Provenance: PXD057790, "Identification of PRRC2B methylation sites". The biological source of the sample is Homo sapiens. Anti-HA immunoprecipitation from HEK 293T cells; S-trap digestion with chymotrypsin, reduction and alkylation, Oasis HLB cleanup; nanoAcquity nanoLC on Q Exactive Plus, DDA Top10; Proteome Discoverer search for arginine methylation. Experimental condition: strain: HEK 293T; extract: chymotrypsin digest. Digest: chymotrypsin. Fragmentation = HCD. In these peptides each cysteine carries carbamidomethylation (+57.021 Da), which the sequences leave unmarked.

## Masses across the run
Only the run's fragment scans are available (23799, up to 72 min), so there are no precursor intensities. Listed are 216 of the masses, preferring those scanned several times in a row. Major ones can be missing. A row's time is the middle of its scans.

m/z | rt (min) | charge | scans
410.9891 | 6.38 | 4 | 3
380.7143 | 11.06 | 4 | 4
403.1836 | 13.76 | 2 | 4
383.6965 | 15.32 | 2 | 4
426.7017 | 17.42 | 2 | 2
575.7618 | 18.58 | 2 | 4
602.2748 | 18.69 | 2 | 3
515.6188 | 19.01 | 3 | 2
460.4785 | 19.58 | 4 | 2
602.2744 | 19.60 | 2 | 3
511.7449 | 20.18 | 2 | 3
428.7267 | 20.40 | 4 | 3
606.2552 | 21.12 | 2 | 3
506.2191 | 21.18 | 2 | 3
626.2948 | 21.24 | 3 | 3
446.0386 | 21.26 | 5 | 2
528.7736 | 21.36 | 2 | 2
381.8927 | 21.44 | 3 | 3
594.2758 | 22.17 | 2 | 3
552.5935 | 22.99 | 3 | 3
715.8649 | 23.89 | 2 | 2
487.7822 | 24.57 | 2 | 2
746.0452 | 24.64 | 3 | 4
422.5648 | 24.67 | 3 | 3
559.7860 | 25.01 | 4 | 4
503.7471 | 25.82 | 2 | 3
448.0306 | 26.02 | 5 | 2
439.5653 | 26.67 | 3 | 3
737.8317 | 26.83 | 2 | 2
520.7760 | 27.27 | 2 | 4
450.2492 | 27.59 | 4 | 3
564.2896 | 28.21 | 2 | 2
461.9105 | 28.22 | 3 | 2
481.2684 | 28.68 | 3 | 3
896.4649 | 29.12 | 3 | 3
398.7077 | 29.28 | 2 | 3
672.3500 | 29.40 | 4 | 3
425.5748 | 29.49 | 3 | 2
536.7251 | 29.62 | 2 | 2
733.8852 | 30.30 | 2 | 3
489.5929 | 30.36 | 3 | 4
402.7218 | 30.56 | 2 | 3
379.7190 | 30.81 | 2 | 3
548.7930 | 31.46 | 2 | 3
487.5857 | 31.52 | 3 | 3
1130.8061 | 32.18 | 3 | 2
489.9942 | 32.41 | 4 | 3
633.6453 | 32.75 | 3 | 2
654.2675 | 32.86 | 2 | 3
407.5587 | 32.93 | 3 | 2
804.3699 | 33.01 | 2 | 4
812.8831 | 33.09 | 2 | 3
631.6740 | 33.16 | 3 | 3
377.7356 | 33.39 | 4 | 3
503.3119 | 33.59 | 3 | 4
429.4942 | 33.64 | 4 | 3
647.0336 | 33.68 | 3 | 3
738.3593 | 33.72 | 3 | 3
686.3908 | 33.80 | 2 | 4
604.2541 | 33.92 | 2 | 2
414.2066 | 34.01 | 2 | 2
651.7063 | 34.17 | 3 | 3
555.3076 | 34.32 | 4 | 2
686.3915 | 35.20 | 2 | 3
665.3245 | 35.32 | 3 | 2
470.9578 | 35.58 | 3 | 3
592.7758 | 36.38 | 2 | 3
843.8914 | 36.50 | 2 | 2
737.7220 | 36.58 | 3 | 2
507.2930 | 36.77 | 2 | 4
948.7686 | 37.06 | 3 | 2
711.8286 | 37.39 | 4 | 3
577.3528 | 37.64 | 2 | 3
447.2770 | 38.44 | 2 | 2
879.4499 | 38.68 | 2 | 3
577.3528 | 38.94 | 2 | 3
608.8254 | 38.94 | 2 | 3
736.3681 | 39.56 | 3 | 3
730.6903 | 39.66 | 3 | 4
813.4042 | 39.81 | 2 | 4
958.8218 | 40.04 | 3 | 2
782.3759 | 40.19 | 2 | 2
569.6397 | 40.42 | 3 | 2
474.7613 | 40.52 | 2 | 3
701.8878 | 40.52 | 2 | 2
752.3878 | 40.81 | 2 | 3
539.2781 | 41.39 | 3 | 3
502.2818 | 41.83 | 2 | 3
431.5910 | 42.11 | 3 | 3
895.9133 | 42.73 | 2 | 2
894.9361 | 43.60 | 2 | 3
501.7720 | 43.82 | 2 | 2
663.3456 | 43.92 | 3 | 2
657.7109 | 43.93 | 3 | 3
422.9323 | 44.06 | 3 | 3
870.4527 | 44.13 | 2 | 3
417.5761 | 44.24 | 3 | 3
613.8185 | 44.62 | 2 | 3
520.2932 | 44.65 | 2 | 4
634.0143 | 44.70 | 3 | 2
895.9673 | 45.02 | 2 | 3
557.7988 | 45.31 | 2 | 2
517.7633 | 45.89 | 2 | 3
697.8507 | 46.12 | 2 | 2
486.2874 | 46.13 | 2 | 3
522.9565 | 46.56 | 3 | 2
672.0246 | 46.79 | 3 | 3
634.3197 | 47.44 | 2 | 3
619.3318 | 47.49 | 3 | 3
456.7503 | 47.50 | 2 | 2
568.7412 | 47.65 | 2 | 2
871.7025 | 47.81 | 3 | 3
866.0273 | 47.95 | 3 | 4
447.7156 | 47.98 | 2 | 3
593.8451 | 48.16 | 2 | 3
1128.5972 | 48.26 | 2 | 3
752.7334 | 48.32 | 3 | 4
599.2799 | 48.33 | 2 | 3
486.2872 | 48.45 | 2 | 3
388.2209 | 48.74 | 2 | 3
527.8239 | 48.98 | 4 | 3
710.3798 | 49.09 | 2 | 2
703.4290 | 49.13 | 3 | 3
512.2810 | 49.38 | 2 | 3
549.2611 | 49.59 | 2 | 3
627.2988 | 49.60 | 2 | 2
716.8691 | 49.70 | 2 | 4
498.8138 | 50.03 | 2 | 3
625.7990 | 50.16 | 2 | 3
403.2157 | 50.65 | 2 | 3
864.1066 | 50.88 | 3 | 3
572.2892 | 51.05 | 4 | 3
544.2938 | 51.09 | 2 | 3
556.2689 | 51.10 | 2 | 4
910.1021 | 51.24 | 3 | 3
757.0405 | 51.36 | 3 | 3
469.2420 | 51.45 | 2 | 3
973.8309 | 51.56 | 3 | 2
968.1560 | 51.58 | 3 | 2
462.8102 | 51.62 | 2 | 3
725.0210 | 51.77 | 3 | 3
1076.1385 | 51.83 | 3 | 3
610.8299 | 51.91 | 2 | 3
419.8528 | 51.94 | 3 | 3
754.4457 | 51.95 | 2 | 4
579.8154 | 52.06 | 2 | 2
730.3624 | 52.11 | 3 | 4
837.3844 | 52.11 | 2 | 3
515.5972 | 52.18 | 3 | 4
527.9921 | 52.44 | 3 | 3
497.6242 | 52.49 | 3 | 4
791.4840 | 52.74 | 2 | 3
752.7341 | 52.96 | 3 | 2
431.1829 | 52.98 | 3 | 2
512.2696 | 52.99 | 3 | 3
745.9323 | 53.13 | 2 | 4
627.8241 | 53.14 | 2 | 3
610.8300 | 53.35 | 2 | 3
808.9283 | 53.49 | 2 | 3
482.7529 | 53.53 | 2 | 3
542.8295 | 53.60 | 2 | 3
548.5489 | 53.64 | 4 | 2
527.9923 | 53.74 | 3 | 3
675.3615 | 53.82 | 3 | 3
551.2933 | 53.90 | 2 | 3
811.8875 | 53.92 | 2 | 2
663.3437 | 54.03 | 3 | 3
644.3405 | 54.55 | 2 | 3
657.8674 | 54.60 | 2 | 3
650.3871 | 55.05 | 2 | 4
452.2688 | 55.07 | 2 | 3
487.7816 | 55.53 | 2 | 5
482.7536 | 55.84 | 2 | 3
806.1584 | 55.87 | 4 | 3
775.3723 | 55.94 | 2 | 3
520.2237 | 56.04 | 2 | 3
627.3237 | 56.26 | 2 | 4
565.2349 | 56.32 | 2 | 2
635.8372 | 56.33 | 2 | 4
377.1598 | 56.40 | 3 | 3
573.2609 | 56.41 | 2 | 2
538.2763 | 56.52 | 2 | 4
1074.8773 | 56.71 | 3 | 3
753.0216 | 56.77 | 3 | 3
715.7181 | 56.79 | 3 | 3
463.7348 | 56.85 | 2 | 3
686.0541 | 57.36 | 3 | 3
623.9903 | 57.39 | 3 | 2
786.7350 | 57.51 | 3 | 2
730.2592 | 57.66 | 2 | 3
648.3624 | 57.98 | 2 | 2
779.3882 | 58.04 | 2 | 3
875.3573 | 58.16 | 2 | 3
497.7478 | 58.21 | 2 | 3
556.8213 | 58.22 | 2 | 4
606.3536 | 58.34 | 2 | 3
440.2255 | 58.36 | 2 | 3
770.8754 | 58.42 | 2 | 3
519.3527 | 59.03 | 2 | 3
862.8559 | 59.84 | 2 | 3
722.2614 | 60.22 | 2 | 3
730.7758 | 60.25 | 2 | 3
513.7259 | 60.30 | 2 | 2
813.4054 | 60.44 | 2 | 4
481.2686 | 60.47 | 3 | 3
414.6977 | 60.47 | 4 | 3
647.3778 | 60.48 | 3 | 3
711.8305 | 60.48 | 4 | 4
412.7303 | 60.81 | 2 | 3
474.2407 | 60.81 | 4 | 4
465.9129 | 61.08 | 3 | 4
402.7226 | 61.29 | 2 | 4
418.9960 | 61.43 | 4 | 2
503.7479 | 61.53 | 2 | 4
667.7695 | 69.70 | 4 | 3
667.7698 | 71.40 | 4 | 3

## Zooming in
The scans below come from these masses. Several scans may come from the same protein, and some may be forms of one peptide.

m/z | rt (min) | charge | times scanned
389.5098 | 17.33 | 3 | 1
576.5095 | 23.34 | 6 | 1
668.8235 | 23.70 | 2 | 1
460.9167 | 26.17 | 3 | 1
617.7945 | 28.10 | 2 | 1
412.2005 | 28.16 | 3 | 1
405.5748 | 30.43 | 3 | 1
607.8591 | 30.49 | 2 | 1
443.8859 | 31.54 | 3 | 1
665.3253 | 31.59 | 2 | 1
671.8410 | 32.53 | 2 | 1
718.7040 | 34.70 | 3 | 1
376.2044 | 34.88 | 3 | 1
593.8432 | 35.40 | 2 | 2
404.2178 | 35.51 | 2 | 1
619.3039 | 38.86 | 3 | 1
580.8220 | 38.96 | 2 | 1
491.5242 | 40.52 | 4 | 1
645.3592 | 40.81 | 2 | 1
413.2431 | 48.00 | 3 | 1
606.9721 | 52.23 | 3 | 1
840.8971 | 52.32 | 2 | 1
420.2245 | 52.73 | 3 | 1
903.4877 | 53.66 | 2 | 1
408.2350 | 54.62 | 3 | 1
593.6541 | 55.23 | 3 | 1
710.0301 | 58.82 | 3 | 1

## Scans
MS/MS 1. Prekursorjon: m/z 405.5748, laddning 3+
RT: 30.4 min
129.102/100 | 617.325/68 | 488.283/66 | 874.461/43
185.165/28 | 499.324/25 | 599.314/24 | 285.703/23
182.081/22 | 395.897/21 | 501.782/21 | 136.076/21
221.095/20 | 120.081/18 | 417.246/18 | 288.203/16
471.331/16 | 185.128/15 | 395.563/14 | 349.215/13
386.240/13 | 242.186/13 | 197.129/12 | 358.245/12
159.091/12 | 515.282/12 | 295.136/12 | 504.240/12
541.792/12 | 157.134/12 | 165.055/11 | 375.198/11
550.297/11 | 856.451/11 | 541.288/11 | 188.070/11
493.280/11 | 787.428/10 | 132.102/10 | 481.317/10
Ranking: {"VLKSAVEAERL": "secure"}
Matched peaks: 132.102 [y1], 185.165 [a2], 242.186 [internal-LK], 288.203 [y2], 386.240 [internal-KSAV], 417.246 [y3], 471.331 [a5], 481.317 [b5-18], 488.283 [y4], 499.324 [b5], 501.782 [y9(2+)], 599.314 [y5-18], 617.325 [y5], 787.428 [y7], 856.451 [y8-18], 874.461 [y8]

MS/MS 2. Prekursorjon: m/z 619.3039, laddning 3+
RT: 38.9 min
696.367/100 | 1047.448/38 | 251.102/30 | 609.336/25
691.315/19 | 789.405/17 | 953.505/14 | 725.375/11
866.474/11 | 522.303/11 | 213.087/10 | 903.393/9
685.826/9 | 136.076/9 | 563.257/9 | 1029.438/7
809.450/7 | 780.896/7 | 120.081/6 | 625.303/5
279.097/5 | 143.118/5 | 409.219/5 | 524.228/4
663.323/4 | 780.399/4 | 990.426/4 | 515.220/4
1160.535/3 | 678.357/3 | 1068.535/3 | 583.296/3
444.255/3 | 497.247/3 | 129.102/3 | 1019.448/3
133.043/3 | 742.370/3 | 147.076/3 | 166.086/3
Ranking: {"DYQRQPDSGISSIRSF": "secure"}
Matched peaks: 120.081 [imm F], 136.076 [imm Y], 166.086 [y1], 213.087 [internal-PD], 251.102 [a2], 279.097 [b2], 409.219 [y3], 444.255 [internal-SSIR], 497.247 [internal-RQPD], 515.220 [b9-18(2+)], 522.303 [y4], 524.228 [b9(2+)], 563.257 [b4], 583.296 [y11(2+)], 609.336 [y5], 663.323 [a5], 678.357 [y6-18], 691.315 [b5], 696.367 [y6], 725.375 [y13(2+)], 780.399 [y14-18(2+)], 780.896 [y14-17(2+)], 789.405 [y14(2+)], 809.450 [y7], 866.474 [y8], 903.393 [b7], 953.505 [y9], 990.426 [b8], 1019.448 [a9], 1029.438 [b9-18], 1047.448 [b9], 1068.535 [y10], 1160.535 [b10]

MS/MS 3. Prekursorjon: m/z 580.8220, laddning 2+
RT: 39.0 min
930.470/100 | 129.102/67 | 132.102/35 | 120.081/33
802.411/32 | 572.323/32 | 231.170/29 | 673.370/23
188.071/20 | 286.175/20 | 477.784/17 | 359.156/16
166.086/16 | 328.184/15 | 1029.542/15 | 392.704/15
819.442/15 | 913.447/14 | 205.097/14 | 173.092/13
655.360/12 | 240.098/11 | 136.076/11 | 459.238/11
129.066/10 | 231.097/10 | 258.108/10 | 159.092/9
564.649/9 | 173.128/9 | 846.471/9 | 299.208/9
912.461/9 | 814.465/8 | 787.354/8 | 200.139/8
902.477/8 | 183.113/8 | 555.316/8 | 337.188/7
Ranking: {"KVACITEQVL": "secure"}
Matched peaks: 132.102 [y1], 231.097 [internal-TE], 231.170 [y2], 240.098 [internal-EQ-18], 258.108 [internal-EQ], 299.208 [b3], 328.184 [b6-18(2+)], 337.188 [b6(2+)], 359.156 [internal-TEQ], 392.704 [b7-18(2+)], 459.238 [b4], 572.323 [b5], 655.360 [b6-18], 673.370 [b6], 802.411 [b7], 902.477 [a8], 912.461 [b8-18], 913.447 [b8-17], 930.470 [b8], 1029.542 [b9]

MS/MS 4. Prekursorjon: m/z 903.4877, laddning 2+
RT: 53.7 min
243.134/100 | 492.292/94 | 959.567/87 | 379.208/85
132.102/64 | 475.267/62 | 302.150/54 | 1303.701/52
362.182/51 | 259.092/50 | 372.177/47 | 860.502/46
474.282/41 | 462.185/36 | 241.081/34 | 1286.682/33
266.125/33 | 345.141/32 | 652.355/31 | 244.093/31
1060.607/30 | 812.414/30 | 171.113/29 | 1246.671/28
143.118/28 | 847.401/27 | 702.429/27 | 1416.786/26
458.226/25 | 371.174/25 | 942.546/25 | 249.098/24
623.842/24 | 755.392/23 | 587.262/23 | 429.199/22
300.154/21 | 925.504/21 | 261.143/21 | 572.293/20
Ranking: {"QHIIPISAVTGEGIEEL": "secure"}
Matched peaks: 132.102 [y1], 143.118 [internal-AV-28], 171.113 [internal-AV], 241.081 [internal-EE-18], 243.134 [y2-18], 244.093 [internal-GEG], 249.098 [b2-17], 259.092 [internal-EE], 261.143 [y2], 266.125 [b2], 300.154 [internal-EGI], 345.141 [internal-TGEG], 362.182 [b3-17], 372.177 [y3-18], 379.208 [b3], 429.199 [internal-EGIE], 474.282 [b4-18], 475.267 [b4-17], 492.292 [b4], 623.842 [b12(2+)], 652.355 [b13(2+)], 702.429 [b6], 847.401 [y8], 860.502 [b8], 942.546 [b9-17], 959.567 [b9], 1060.607 [b10], 1246.671 [b12], 1286.682 [b13-17], 1303.701 [b13], 1416.786 [b14]

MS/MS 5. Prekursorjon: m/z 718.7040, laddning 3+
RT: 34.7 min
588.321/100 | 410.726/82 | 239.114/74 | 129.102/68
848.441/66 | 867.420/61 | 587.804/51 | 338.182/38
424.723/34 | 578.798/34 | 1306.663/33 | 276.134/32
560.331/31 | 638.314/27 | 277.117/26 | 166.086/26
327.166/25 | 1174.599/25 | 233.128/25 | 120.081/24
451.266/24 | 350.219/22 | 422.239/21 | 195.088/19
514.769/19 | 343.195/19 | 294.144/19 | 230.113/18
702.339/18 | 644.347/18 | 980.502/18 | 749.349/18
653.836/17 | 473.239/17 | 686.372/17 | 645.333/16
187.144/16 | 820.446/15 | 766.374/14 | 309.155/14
Ranking: {"THVLHPYPTQITQSEKQF": "secure"}
Matched peaks: 120.081 [imm F], 166.086 [y1], 230.113 [internal-TQ], 239.114 [b2], 276.134 [y2-18], 277.117 [y2-17], 294.144 [y2], 309.155 [internal-PTQ-18], 327.166 [internal-PTQ], 338.182 [b3], 343.195 [b6(2+)], 350.219 [internal-HVL], 422.239 [y3], 424.723 [b7(2+)], 451.266 [b4], 473.239 [internal-QSEK], 514.769 [b9-18(2+)], 560.331 [a5], 578.798 [b10-18(2+)], 587.804 [b10(2+)], 588.321 [b5], 638.314 [y5], 644.347 [b11(2+)], 653.836 [y11(2+)], 749.349 [y6-17], 766.374 [y6], 820.446 [a7], 848.441 [b7], 867.420 [y7], 980.502 [y8], 1174.599 [b10], 1306.663 [y11]

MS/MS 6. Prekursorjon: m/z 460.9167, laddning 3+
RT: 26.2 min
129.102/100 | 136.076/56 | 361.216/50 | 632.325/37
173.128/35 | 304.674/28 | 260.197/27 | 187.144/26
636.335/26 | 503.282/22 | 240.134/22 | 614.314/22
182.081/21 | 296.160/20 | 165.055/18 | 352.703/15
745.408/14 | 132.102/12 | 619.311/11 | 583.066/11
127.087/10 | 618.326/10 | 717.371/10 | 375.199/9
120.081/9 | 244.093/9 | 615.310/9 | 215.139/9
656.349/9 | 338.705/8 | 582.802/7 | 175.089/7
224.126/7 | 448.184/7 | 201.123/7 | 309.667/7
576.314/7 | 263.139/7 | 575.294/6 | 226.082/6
Ranking: {"KKDTYIENEKL": "secure"}
Matched peaks: 129.102 [b2(2+)], 132.102 [y1], 136.076 [imm Y], 226.082 [internal-EN-18], 244.093 [internal-EN], 260.197 [y2], 309.667 [b5-18(2+)], 503.282 [y4], 614.314 [y5-18], 618.326 [b5-18], 619.311 [b5-17], 632.325 [y5], 636.335 [b5], 745.408 [y6]

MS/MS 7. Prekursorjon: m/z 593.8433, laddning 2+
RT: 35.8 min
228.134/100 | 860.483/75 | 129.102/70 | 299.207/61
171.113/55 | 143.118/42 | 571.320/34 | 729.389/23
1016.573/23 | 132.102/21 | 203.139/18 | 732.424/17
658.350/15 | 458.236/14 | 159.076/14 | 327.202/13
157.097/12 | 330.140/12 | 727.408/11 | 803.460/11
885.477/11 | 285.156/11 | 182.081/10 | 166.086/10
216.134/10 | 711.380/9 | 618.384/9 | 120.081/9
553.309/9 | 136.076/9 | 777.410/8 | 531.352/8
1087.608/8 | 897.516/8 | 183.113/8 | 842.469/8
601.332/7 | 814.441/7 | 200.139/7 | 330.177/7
Ranking: {"VAGVGANSKISAL": "secure"}
Matched peaks: 129.102 [internal-GV-28], 132.102 [y1], 143.118 [a2], 157.097 [internal-GV], 159.076 [internal-SA], 171.113 [b2], 200.139 [a3], 203.139 [y2], 216.134 [internal-SK], 228.134 [b3], 285.156 [internal-AGVG], 299.207 [a4], 327.202 [b4], 330.140 [internal-GANS], 330.177 [internal-NSK], 531.352 [y5], 618.384 [y6], 732.424 [y7], 803.460 [y8], 842.469 [y9-18], 860.483 [y9], 897.516 [b10], 1016.573 [y11], 1087.608 [y12]

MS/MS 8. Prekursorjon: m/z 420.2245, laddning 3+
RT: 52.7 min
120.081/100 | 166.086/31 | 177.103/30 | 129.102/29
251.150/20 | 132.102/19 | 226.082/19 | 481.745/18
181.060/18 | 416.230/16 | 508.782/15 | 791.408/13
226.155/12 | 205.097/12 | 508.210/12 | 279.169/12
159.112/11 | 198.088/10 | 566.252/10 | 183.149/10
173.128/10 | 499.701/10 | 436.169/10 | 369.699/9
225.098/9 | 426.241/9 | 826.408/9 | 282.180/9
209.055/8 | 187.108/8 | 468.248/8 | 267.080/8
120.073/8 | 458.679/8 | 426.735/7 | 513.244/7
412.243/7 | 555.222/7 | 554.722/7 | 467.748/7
Ranking: {"QNPKDFLHLF": "secure"}
Matched peaks: 120.081 [imm F], 166.086 [y1], 225.098 [b2-18], 226.082 [b2-17], 226.155 [internal-PK], 251.150 [internal-LH], 279.169 [y2], 416.230 [y3], 481.745 [b8-18(2+)], 508.782 [y8(2+)], 513.244 [internal-DFLH], 566.252 [b5-17], 791.408 [y6], 826.408 [b7-17]

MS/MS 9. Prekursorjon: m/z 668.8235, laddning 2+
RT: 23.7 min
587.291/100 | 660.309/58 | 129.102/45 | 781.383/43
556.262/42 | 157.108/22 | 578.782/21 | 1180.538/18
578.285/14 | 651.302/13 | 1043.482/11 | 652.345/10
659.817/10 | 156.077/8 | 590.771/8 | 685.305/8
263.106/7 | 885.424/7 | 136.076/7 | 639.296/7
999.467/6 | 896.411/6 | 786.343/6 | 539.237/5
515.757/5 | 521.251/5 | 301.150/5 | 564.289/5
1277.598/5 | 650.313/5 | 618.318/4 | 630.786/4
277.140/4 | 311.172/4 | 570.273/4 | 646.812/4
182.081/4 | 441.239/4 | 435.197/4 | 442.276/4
Ranking: {"RHFDETVNRY": "secure"}
Matched peaks: 136.076 [imm Y], 182.081 [y1], 277.140 [b2-17], 435.197 [y3-17], 441.239 [b3], 539.237 [b4-17], 556.262 [b4], 578.285 [b9(2+)], 590.771 [y9(2+)], 652.345 [y5], 659.817 [prec-18(2+)], 660.309 [prec-17(2+)], 685.305 [b5], 781.383 [y6], 786.343 [b6], 885.424 [b7], 896.411 [y7], 999.467 [b8], 1043.482 [y8], 1180.538 [y9]

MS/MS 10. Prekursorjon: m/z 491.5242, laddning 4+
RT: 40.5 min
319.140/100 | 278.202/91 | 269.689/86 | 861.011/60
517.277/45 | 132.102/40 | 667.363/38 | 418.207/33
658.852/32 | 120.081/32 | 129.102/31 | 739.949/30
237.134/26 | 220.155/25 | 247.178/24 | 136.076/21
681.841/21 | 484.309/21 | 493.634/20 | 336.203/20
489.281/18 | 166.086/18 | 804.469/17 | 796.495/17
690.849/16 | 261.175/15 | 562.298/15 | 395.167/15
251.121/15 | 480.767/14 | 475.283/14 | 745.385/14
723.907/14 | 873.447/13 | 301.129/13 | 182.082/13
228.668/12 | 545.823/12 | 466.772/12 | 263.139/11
Ranking: {"KKNLVEQHIQDIVVHY": "secure"}
Matched peaks: 129.102 [b2(2+)], 136.076 [imm Y], 182.082 [y1], 237.134 [internal-VH], 301.129 [y2-18], 319.140 [y2], 336.203 [internal-VVH], 395.167 [internal-EQH], 418.207 [y3], 480.767 [b8-17(2+)], 489.281 [b8(2+)], 517.277 [y4], 545.823 [b9(2+)], 562.298 [y9(2+)], 658.852 [b11-17(2+)], 667.363 [b11(2+)], 681.841 [y11-18(2+)], 690.849 [y11(2+)], 723.907 [b12(2+)], 745.385 [y6], 873.447 [y7]

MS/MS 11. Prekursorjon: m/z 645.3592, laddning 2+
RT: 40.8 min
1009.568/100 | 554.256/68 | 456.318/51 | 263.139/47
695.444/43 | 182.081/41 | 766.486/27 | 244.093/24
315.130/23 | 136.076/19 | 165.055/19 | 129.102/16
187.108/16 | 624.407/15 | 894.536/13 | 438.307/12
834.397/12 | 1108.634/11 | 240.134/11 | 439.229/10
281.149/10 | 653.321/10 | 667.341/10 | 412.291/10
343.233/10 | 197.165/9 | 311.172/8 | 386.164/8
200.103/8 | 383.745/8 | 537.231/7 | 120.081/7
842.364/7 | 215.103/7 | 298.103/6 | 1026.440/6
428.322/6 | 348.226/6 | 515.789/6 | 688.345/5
Ranking: {"KTILPAAAQDVY": "secure"}
Matched peaks: 136.076 [imm Y], 182.081 [y1], 187.108 [internal-DV-28], 200.103 [internal-AQ], 215.103 [internal-DV], 240.134 [internal-PAA], 244.093 [internal-QD], 263.139 [y2-18], 281.149 [y2], 311.172 [internal-PAAA], 315.130 [internal-AQD], 343.233 [b3], 348.226 [b7(2+)], 383.745 [b8(2+)], 386.164 [internal-AAQD], 428.322 [a4], 438.307 [b4-18], 439.229 [internal-PAAAQ], 456.318 [b4], 554.256 [internal-PAAAQD], 624.407 [b6], 695.444 [b7], 766.486 [b8], 834.397 [y8], 894.536 [b9], 1009.568 [b10], 1108.634 [b11]

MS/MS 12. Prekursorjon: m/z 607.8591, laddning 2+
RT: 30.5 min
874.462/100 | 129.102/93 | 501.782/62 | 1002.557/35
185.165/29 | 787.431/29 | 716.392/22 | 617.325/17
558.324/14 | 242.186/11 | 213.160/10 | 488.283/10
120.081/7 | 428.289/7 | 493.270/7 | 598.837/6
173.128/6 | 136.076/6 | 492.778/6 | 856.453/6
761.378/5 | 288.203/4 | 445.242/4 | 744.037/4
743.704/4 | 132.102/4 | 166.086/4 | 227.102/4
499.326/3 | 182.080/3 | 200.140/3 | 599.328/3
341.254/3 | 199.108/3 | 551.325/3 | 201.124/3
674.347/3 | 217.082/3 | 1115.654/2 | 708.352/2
The same neutral mass as scan 1, at another charge and at about the same time. The peaks in common include scan 1's b5, y1, y2, y4, y5, y7, y8 and y9(2+).
Ranking: {"VLKSAVEAERL": "secure"}
Matched peaks: 132.102 [y1], 185.165 [a2], 213.160 [b2], 242.186 [internal-LK], 288.203 [y2], 341.254 [b3], 428.289 [b4], 488.283 [y4], 492.778 [y9-18(2+)], 493.270 [y9-17(2+)], 499.326 [b5], 501.782 [y9(2+)], 558.324 [y10(2+)], 617.325 [y5], 716.392 [y6], 787.431 [y7], 856.453 [y8-18], 874.462 [y8], 1002.557 [y9]

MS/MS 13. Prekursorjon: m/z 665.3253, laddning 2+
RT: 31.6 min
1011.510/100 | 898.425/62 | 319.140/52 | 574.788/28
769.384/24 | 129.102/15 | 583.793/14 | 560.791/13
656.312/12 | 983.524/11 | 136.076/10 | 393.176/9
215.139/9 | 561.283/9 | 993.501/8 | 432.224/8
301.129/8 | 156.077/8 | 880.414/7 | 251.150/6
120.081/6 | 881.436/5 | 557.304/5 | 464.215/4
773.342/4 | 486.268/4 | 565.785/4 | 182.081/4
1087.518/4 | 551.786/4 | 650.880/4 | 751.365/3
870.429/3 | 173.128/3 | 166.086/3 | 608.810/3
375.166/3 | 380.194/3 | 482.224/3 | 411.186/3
Ranking: {"EISRAPDELHY": "secure"}
Matched peaks: 136.076 [imm Y], 182.081 [y1], 215.139 [a2], 251.150 [internal-LH], 301.129 [y2-18], 319.140 [y2], 380.194 [internal-ELH], 432.224 [y3], 486.268 [b4], 557.304 [b5], 565.785 [b10-18(2+)], 574.788 [b10(2+)], 769.384 [b7], 773.342 [y6], 870.429 [a8], 880.414 [b8-18], 898.425 [b8], 993.501 [b9-18], 1011.510 [b9], 1087.518 [y9]

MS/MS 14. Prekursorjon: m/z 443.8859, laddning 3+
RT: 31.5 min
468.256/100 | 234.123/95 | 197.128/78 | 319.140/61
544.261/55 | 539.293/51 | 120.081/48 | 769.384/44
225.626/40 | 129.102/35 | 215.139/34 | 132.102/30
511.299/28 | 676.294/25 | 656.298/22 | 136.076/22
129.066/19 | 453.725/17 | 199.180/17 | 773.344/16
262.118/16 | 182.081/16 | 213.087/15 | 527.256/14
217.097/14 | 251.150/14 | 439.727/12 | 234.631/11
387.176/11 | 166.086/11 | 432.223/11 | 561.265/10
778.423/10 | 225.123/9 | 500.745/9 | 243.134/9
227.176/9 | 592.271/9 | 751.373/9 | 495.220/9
The same neutral mass as scan 13, in a different charge state and at about the same time. Recurring here: scan 13's b7, y1, y2, y3 and y6.
Ranking: {"EISRAPDELHY": "secure"}
Matched peaks: 136.076 [imm Y], 182.081 [y1], 213.087 [internal-PD], 215.139 [a2], 225.123 [b2-18], 234.631 [b4-18(2+)], 243.134 [b2], 251.150 [internal-LH], 319.140 [y2], 387.176 [y6(2+)], 432.223 [y3], 468.256 [b4-18], 495.220 [internal-DELH], 500.745 [y8(2+)], 539.293 [b5-18], 544.261 [y9(2+)], 561.265 [y4], 592.271 [internal-PDELH], 676.294 [y5], 751.373 [b7-18], 769.384 [b7], 773.344 [y6]

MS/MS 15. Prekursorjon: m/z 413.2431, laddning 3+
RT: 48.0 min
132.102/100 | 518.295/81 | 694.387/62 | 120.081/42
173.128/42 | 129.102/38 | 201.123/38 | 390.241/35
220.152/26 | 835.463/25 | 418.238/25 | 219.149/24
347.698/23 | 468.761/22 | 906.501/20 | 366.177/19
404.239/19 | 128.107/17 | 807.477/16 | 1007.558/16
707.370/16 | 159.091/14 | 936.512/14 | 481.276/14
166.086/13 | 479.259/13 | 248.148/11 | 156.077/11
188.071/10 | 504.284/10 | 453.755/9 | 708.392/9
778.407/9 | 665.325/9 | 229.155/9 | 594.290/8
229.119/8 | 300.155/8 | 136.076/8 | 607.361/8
Ranking: {"VTKIDHILDAL": "secure"}
Matched peaks: 132.102 [y1], 173.128 [a2], 201.123 [b2], 229.119 [internal-ID], 300.155 [y3-18], 347.698 [b6(2+)], 366.177 [internal-IDH], 404.239 [b7(2+)], 479.259 [internal-IDHI], 518.295 [b9(2+)], 694.387 [b6], 778.407 [y7-18], 807.477 [b7]

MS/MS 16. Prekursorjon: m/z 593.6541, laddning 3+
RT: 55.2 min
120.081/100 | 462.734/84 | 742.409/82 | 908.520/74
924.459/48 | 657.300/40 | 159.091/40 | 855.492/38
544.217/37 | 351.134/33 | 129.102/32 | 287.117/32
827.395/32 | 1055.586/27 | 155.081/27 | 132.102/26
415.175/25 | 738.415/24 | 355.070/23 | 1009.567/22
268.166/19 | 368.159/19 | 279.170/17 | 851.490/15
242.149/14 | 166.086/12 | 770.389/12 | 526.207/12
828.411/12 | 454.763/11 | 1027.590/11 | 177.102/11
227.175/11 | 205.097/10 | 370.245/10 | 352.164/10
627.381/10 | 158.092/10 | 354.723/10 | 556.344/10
Ranking: {"KQISVADLPGLIEGAHM": "secure"}
Matched peaks: 120.081 [b2-18(2+)], 155.081 [internal-PG], 227.175 [internal-LI], 242.149 [internal-QI], 268.166 [internal-LPG], 287.117 [y2], 370.245 [b3], 415.175 [y4], 462.734 [y9(2+)], 526.207 [y5-18], 544.217 [y5], 556.344 [b5], 627.381 [b6], 657.300 [y6], 742.409 [b7], 770.389 [y7], 855.492 [b8], 924.459 [y9], 1009.567 [b10]

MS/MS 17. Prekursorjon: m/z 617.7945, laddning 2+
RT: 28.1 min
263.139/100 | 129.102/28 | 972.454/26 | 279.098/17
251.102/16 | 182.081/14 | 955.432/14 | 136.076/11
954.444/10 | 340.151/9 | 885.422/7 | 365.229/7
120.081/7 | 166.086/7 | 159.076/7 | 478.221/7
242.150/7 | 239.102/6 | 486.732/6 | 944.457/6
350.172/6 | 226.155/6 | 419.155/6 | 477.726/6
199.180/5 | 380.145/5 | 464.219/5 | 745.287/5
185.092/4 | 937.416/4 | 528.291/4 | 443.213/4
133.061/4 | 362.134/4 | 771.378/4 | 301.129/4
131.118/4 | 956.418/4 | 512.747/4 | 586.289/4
Ranking: {"KVHYENNSPF": "secure"}
Matched peaks: 120.081 [imm F], 136.076 [imm Y], 166.086 [y1], 185.092 [internal-SP], 263.139 [y2], 301.129 [internal-HY], 350.172 [y3], 365.229 [b3], 443.213 [b7(2+)], 477.726 [b8-18(2+)], 478.221 [b8-17(2+)], 486.732 [b8(2+)], 528.291 [b4], 771.378 [b6], 885.422 [b7], 944.457 [a8], 954.444 [b8-18], 955.432 [b8-17], 972.454 [b8]

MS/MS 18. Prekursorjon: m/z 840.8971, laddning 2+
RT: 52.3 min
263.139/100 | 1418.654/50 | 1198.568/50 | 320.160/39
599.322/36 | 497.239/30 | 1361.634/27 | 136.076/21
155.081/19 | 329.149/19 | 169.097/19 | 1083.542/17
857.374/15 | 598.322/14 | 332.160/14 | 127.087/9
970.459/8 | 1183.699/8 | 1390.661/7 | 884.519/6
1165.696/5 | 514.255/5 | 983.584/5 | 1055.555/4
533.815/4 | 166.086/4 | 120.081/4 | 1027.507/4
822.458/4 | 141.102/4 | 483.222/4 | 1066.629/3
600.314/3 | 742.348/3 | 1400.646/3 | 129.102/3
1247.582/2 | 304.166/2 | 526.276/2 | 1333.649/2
Ranking: {"GNPTRSEDLLDYGPF": "secure"}
Matched peaks: 120.081 [imm F], 127.087 [internal-GP-28], 136.076 [imm Y], 155.081 [internal-GP], 166.086 [y1], 263.139 [y2], 320.160 [y3], 483.222 [y4], 526.276 [b5], 742.348 [b7], 857.374 [b8], 970.459 [b9], 1083.542 [b10], 1198.568 [b11], 1361.634 [b12], 1390.661 [a13], 1400.646 [b13-18], 1418.654 [b13]
Further peaks fit a co-eluting peptide: LGKTVTNAVVTVPAYF/2 at m/z 840.47, with 329.149 [y2], 497.239 [y4], 884.519 [b9], 983.584 [b10], 1183.699 [b12]

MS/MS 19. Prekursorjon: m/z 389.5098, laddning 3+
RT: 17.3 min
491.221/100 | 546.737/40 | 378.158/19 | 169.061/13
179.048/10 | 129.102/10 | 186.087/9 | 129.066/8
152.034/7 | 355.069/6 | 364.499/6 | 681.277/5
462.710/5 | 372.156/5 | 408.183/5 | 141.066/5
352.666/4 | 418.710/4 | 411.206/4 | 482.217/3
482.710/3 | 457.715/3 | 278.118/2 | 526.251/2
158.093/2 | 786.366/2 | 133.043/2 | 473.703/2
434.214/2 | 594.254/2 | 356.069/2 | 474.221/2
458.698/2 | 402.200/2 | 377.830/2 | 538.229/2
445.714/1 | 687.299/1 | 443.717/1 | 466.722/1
Ranking: {"GQGSRSCRVC": "secure"}
Matched peaks: 133.043 [imm C(cam)], 158.093 [a2], 169.061 [b2-17], 179.048 [y1], 186.087 [b2], 278.118 [y2], 434.214 [y3], 462.710 [y7(2+)], 482.217 [y8-18(2+)], 482.710 [y8-17(2+)], 491.221 [y8(2+)], 546.737 [y9-17(2+)], 594.254 [y4], 681.277 [y5]

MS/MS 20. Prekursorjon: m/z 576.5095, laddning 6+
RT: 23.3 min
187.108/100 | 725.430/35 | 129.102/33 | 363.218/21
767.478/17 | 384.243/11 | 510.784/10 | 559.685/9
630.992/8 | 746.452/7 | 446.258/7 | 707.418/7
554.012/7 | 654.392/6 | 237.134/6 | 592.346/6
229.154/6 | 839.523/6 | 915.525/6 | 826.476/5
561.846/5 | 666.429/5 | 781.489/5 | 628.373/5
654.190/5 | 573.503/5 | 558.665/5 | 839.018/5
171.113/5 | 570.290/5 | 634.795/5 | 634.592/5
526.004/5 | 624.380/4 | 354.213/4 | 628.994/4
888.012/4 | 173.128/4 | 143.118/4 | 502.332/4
Ranking: none found

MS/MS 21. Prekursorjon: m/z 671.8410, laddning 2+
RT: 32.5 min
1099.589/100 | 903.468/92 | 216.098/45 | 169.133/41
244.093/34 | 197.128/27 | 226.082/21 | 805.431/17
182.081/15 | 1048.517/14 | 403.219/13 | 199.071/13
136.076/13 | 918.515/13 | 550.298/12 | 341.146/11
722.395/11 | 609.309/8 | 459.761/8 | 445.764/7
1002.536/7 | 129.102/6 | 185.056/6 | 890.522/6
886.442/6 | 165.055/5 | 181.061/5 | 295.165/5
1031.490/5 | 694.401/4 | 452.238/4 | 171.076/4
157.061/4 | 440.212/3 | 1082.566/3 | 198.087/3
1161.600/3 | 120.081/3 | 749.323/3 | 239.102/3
Ranking: {"NEPVPRSGPNIY": "probable"}
Matched peaks: 136.076 [imm Y], 169.133 [internal-PV-28], 182.081 [y1], 197.128 [internal-PV], 216.098 [a2], 226.082 [b2-18], 244.093 [b2], 295.165 [y2], 341.146 [b3], 440.212 [b4], 452.238 [y8(2+)], 550.298 [y10(2+)], 609.309 [internal-PRSGPN], 886.442 [y8-17], 903.468 [y8], 1002.536 [y9], 1031.490 [b10-17], 1048.517 [b10], 1082.566 [y10-17], 1099.589 [y10], 1161.600 [b11]

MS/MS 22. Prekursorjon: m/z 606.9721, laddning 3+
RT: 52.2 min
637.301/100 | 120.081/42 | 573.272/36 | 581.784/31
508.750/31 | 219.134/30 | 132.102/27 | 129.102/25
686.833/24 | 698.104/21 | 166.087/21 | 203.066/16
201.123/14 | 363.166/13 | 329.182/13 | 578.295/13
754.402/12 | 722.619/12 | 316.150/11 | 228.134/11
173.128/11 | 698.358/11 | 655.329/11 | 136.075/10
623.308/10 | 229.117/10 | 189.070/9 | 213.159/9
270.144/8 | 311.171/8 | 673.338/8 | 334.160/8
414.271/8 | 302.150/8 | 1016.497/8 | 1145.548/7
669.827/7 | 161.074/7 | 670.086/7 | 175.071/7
Ranking: {"RFVDHVFDEQVIDSL": "secure"}
Matched peaks: 120.081 [imm F], 132.102 [y1], 175.071 [internal-DS-28], 201.123 [y2-18], 203.066 [internal-DS], 213.159 [internal-VI], 219.134 [y2], 228.134 [internal-QV], 229.117 [internal-ID], 316.150 [y3-18], 334.160 [y3], 508.750 [b8(2+)], 573.272 [b9(2+)], 637.301 [b10(2+)], 655.329 [b5], 686.833 [b11(2+)], 754.402 [b6], 1016.497 [b8], 1145.548 [b9]

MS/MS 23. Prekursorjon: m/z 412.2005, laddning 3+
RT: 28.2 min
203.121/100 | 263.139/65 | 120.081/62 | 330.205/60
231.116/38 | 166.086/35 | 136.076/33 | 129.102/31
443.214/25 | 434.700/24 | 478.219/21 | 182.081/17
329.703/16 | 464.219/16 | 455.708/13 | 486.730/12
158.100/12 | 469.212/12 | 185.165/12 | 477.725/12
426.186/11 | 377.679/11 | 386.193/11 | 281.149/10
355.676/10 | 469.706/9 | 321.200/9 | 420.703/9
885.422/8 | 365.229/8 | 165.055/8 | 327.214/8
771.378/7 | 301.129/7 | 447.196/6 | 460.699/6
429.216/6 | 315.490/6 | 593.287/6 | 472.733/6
Same neutral mass as scan 17, in a different charge state and at about the same time. The peaks in common include scan 17's b3, b6, b7, b7(2+), b8(2+), y1 and y2.
Ranking: {"KVHYENNSPF": "secure"}
Matched peaks: 120.081 [imm F], 136.076 [imm Y], 166.086 [y1], 263.139 [y2], 301.129 [internal-HY], 365.229 [b3], 377.679 [b6-17(2+)], 386.193 [b6(2+)], 434.700 [b7-17(2+)], 443.214 [b7(2+)], 477.725 [b8-18(2+)], 478.219 [b8-17(2+)], 486.730 [b8(2+)], 771.378 [b6], 885.422 [b7]

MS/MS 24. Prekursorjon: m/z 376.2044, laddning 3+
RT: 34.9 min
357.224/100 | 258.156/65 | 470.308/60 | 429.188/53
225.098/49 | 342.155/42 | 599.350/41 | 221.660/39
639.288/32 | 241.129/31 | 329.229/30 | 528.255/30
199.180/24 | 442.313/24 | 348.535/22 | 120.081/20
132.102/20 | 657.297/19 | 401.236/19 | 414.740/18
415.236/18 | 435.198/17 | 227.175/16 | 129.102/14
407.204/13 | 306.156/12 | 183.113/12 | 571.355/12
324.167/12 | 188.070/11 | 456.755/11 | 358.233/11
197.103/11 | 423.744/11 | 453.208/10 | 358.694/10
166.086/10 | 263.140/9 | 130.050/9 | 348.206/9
Ranking: {"TRVIEVSHW": "secure"}
Matched peaks: 197.103 [internal-SH-28], 225.098 [internal-SH], 241.129 [b2-17], 258.156 [b2], 306.156 [internal-VSH-18], 324.167 [internal-VSH], 329.229 [a3], 342.155 [y2], 357.224 [b3], 429.188 [y3], 442.313 [a4], 453.208 [internal-EVSH], 470.308 [b4], 528.255 [y4], 571.355 [a5], 599.350 [b5], 639.288 [y5-18], 657.297 [y5]

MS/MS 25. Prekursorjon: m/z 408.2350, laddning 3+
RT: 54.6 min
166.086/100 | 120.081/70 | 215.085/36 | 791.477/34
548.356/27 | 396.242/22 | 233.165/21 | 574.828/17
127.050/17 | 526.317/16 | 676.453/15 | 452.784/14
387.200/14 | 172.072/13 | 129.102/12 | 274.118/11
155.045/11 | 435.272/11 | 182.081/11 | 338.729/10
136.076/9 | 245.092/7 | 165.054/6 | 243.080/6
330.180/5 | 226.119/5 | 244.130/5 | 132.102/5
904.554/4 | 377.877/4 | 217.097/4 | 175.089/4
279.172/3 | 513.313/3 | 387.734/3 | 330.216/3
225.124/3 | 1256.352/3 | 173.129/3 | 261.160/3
Ranking: {"GNFIDKLRLF": "secure"}
Matched peaks: 120.081 [imm F], 155.045 [b2-17], 166.086 [y1], 172.072 [b2], 244.130 [internal-DK], 261.160 [y2-18], 279.172 [y2], 330.216 [y5-17(2+)], 338.729 [y5(2+)], 396.242 [y6(2+)], 435.272 [y3], 452.784 [y7(2+)], 513.313 [internal-DKLR], 526.317 [y8(2+)], 548.356 [y4], 574.828 [y9-17(2+)], 676.453 [y5], 791.477 [y6], 904.554 [y7]

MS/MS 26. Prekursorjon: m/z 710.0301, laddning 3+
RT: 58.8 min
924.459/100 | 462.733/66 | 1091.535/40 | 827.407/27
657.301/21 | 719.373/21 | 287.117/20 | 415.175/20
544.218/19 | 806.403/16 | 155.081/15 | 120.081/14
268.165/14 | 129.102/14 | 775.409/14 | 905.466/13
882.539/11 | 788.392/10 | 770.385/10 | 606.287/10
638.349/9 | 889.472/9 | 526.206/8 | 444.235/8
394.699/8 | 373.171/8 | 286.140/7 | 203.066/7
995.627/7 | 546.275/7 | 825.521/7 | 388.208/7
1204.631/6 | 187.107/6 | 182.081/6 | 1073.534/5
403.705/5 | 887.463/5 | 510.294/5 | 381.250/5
Against scan 16, the neutral mass is about 349.13 Da heavier. Recurring here: scan 16's y2, y4, y5, y6, y7, y9 and y9(2+). Moved by the same mass: scan 16's b3 to 719.373 (b6 here), b5 to 905.466 (b8 here), b7 to 1091.535 (b10 here).
Ranking: {"SDFKQISVADLPGLIEGAHM": "secure"}
Matched peaks: 120.081 [imm F], 155.081 [internal-PG], 187.107 [internal-SV], 203.066 [b2], 268.165 [internal-LPG], 286.140 [internal-VAD], 287.117 [y2], 373.171 [internal-SVAD], 381.250 [internal-LPGL], 394.699 [b7-18(2+)], 403.705 [b7(2+)], 415.175 [y4], 444.235 [b8-18(2+)], 462.733 [y9(2+)], 510.294 [internal-PGLIE], 526.206 [y5-18], 544.218 [y5], 546.275 [b10(2+)], 606.287 [b5], 657.301 [y6], 719.373 [b6], 770.385 [y7], 788.392 [b7-18], 806.403 [b7], 827.407 [y8], 887.463 [b8-18], 905.466 [b8], 924.459 [y9], 1073.534 [b10-18], 1091.535 [b10]

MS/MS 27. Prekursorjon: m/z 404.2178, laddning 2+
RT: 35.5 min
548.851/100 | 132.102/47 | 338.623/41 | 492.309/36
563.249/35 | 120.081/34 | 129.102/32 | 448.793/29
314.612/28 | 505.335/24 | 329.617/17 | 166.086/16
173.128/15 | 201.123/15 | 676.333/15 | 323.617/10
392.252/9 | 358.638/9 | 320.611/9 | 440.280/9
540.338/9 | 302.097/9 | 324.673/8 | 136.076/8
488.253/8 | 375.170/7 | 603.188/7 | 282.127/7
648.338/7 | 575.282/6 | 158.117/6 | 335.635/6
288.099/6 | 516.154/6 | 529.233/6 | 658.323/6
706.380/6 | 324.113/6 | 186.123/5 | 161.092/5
Ranking: {"TSKMDII": "favoured", "KMDISTL": "outside chance"}
Another sequence also explains some of the peaks.
Matched peaks (top candidate): 132.102 [y1], 161.092 [a2], 282.127 [b5(2+)], 563.249 [b5], 648.338 [a6], 658.323 [b6-18], 676.333 [b6], 706.380 [y6]

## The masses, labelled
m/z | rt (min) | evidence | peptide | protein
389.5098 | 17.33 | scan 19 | GQGSRSCRVC | RPS29
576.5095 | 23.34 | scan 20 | not assigned | -
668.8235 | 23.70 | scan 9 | RHFDETVNRY | RPN1
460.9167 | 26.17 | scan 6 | KKDTYIENEKL | RPN1
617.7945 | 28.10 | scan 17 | KVHYENNSPF | RPN1
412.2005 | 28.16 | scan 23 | KVHYENNSPF | RPN1
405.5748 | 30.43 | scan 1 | VLKSAVEAERL | RPN1
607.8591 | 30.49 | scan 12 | VLKSAVEAERL | RPN1
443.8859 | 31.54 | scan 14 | EISRAPDELHY | RPN1
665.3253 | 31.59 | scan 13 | EISRAPDELHY | RPN1
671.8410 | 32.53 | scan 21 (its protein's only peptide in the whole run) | NEPVPRSGPNIY | NIPSNAP2 (rests on one peptide)
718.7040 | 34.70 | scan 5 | THVLHPYPTQITQSEKQF | RPN1
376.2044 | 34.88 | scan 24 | TRVIEVSHW | RPN1
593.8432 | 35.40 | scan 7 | VAGVGANSKISAL | GTPBP10
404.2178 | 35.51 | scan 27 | TSKMDII (uncertain) | GTPBP10, if the peptide is right
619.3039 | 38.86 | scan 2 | DYQRQPDSGISSIRSF | RPN1
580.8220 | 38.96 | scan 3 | KVACITEQVL | RPN1
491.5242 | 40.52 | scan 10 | KKNLVEQHIQDIVVHY | RPN1
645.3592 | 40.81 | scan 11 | KTILPAAAQDVY | RPN1
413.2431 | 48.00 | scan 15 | VTKIDHILDAL | RPN1
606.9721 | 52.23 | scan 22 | RFVDHVFDEQVIDSL | RPN1
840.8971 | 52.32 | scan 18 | GNPTRSEDLLDYGPF | RPN1
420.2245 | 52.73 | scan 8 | QNPKDFLHLF | GTPBP10
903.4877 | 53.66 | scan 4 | QHIIPISAVTGEGIEEL | GTPBP10
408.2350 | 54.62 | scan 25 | GNFIDKLRLF | GTPBP10
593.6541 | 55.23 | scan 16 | KQISVADLPGLIEGAHM | GTPBP10
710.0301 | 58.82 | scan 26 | SDFKQISVADLPGLIEGAHM | GTPBP10

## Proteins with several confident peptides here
- Scans 1, 2, 3, 5, 6, 9, 10, 11, 12, 13, 14, 15, 17, 18, 22, 23 and 24: 14 peptides of Dolichyl-diphosphooligosaccharide--protein glycosyltransferase subunit 1 (RPN1, P04843). These scans cover residues 136-153, 189-203, 215-224, 231-239, 265-292, 354-368, 388-398, 413-428, 474-483, 494-503, 562-572, 578-588 and 597-607 of its 607 residues.
- Scans 4, 7, 8, 16, 25 and 26: 6 peptides of GTP-binding protein 10 (GTPBP10, A4D1E9). These scans cover residues 13-22, 68-80, 193-212, 297-306 and 319-335 of its 387 residues. Scan 27 may belong here too.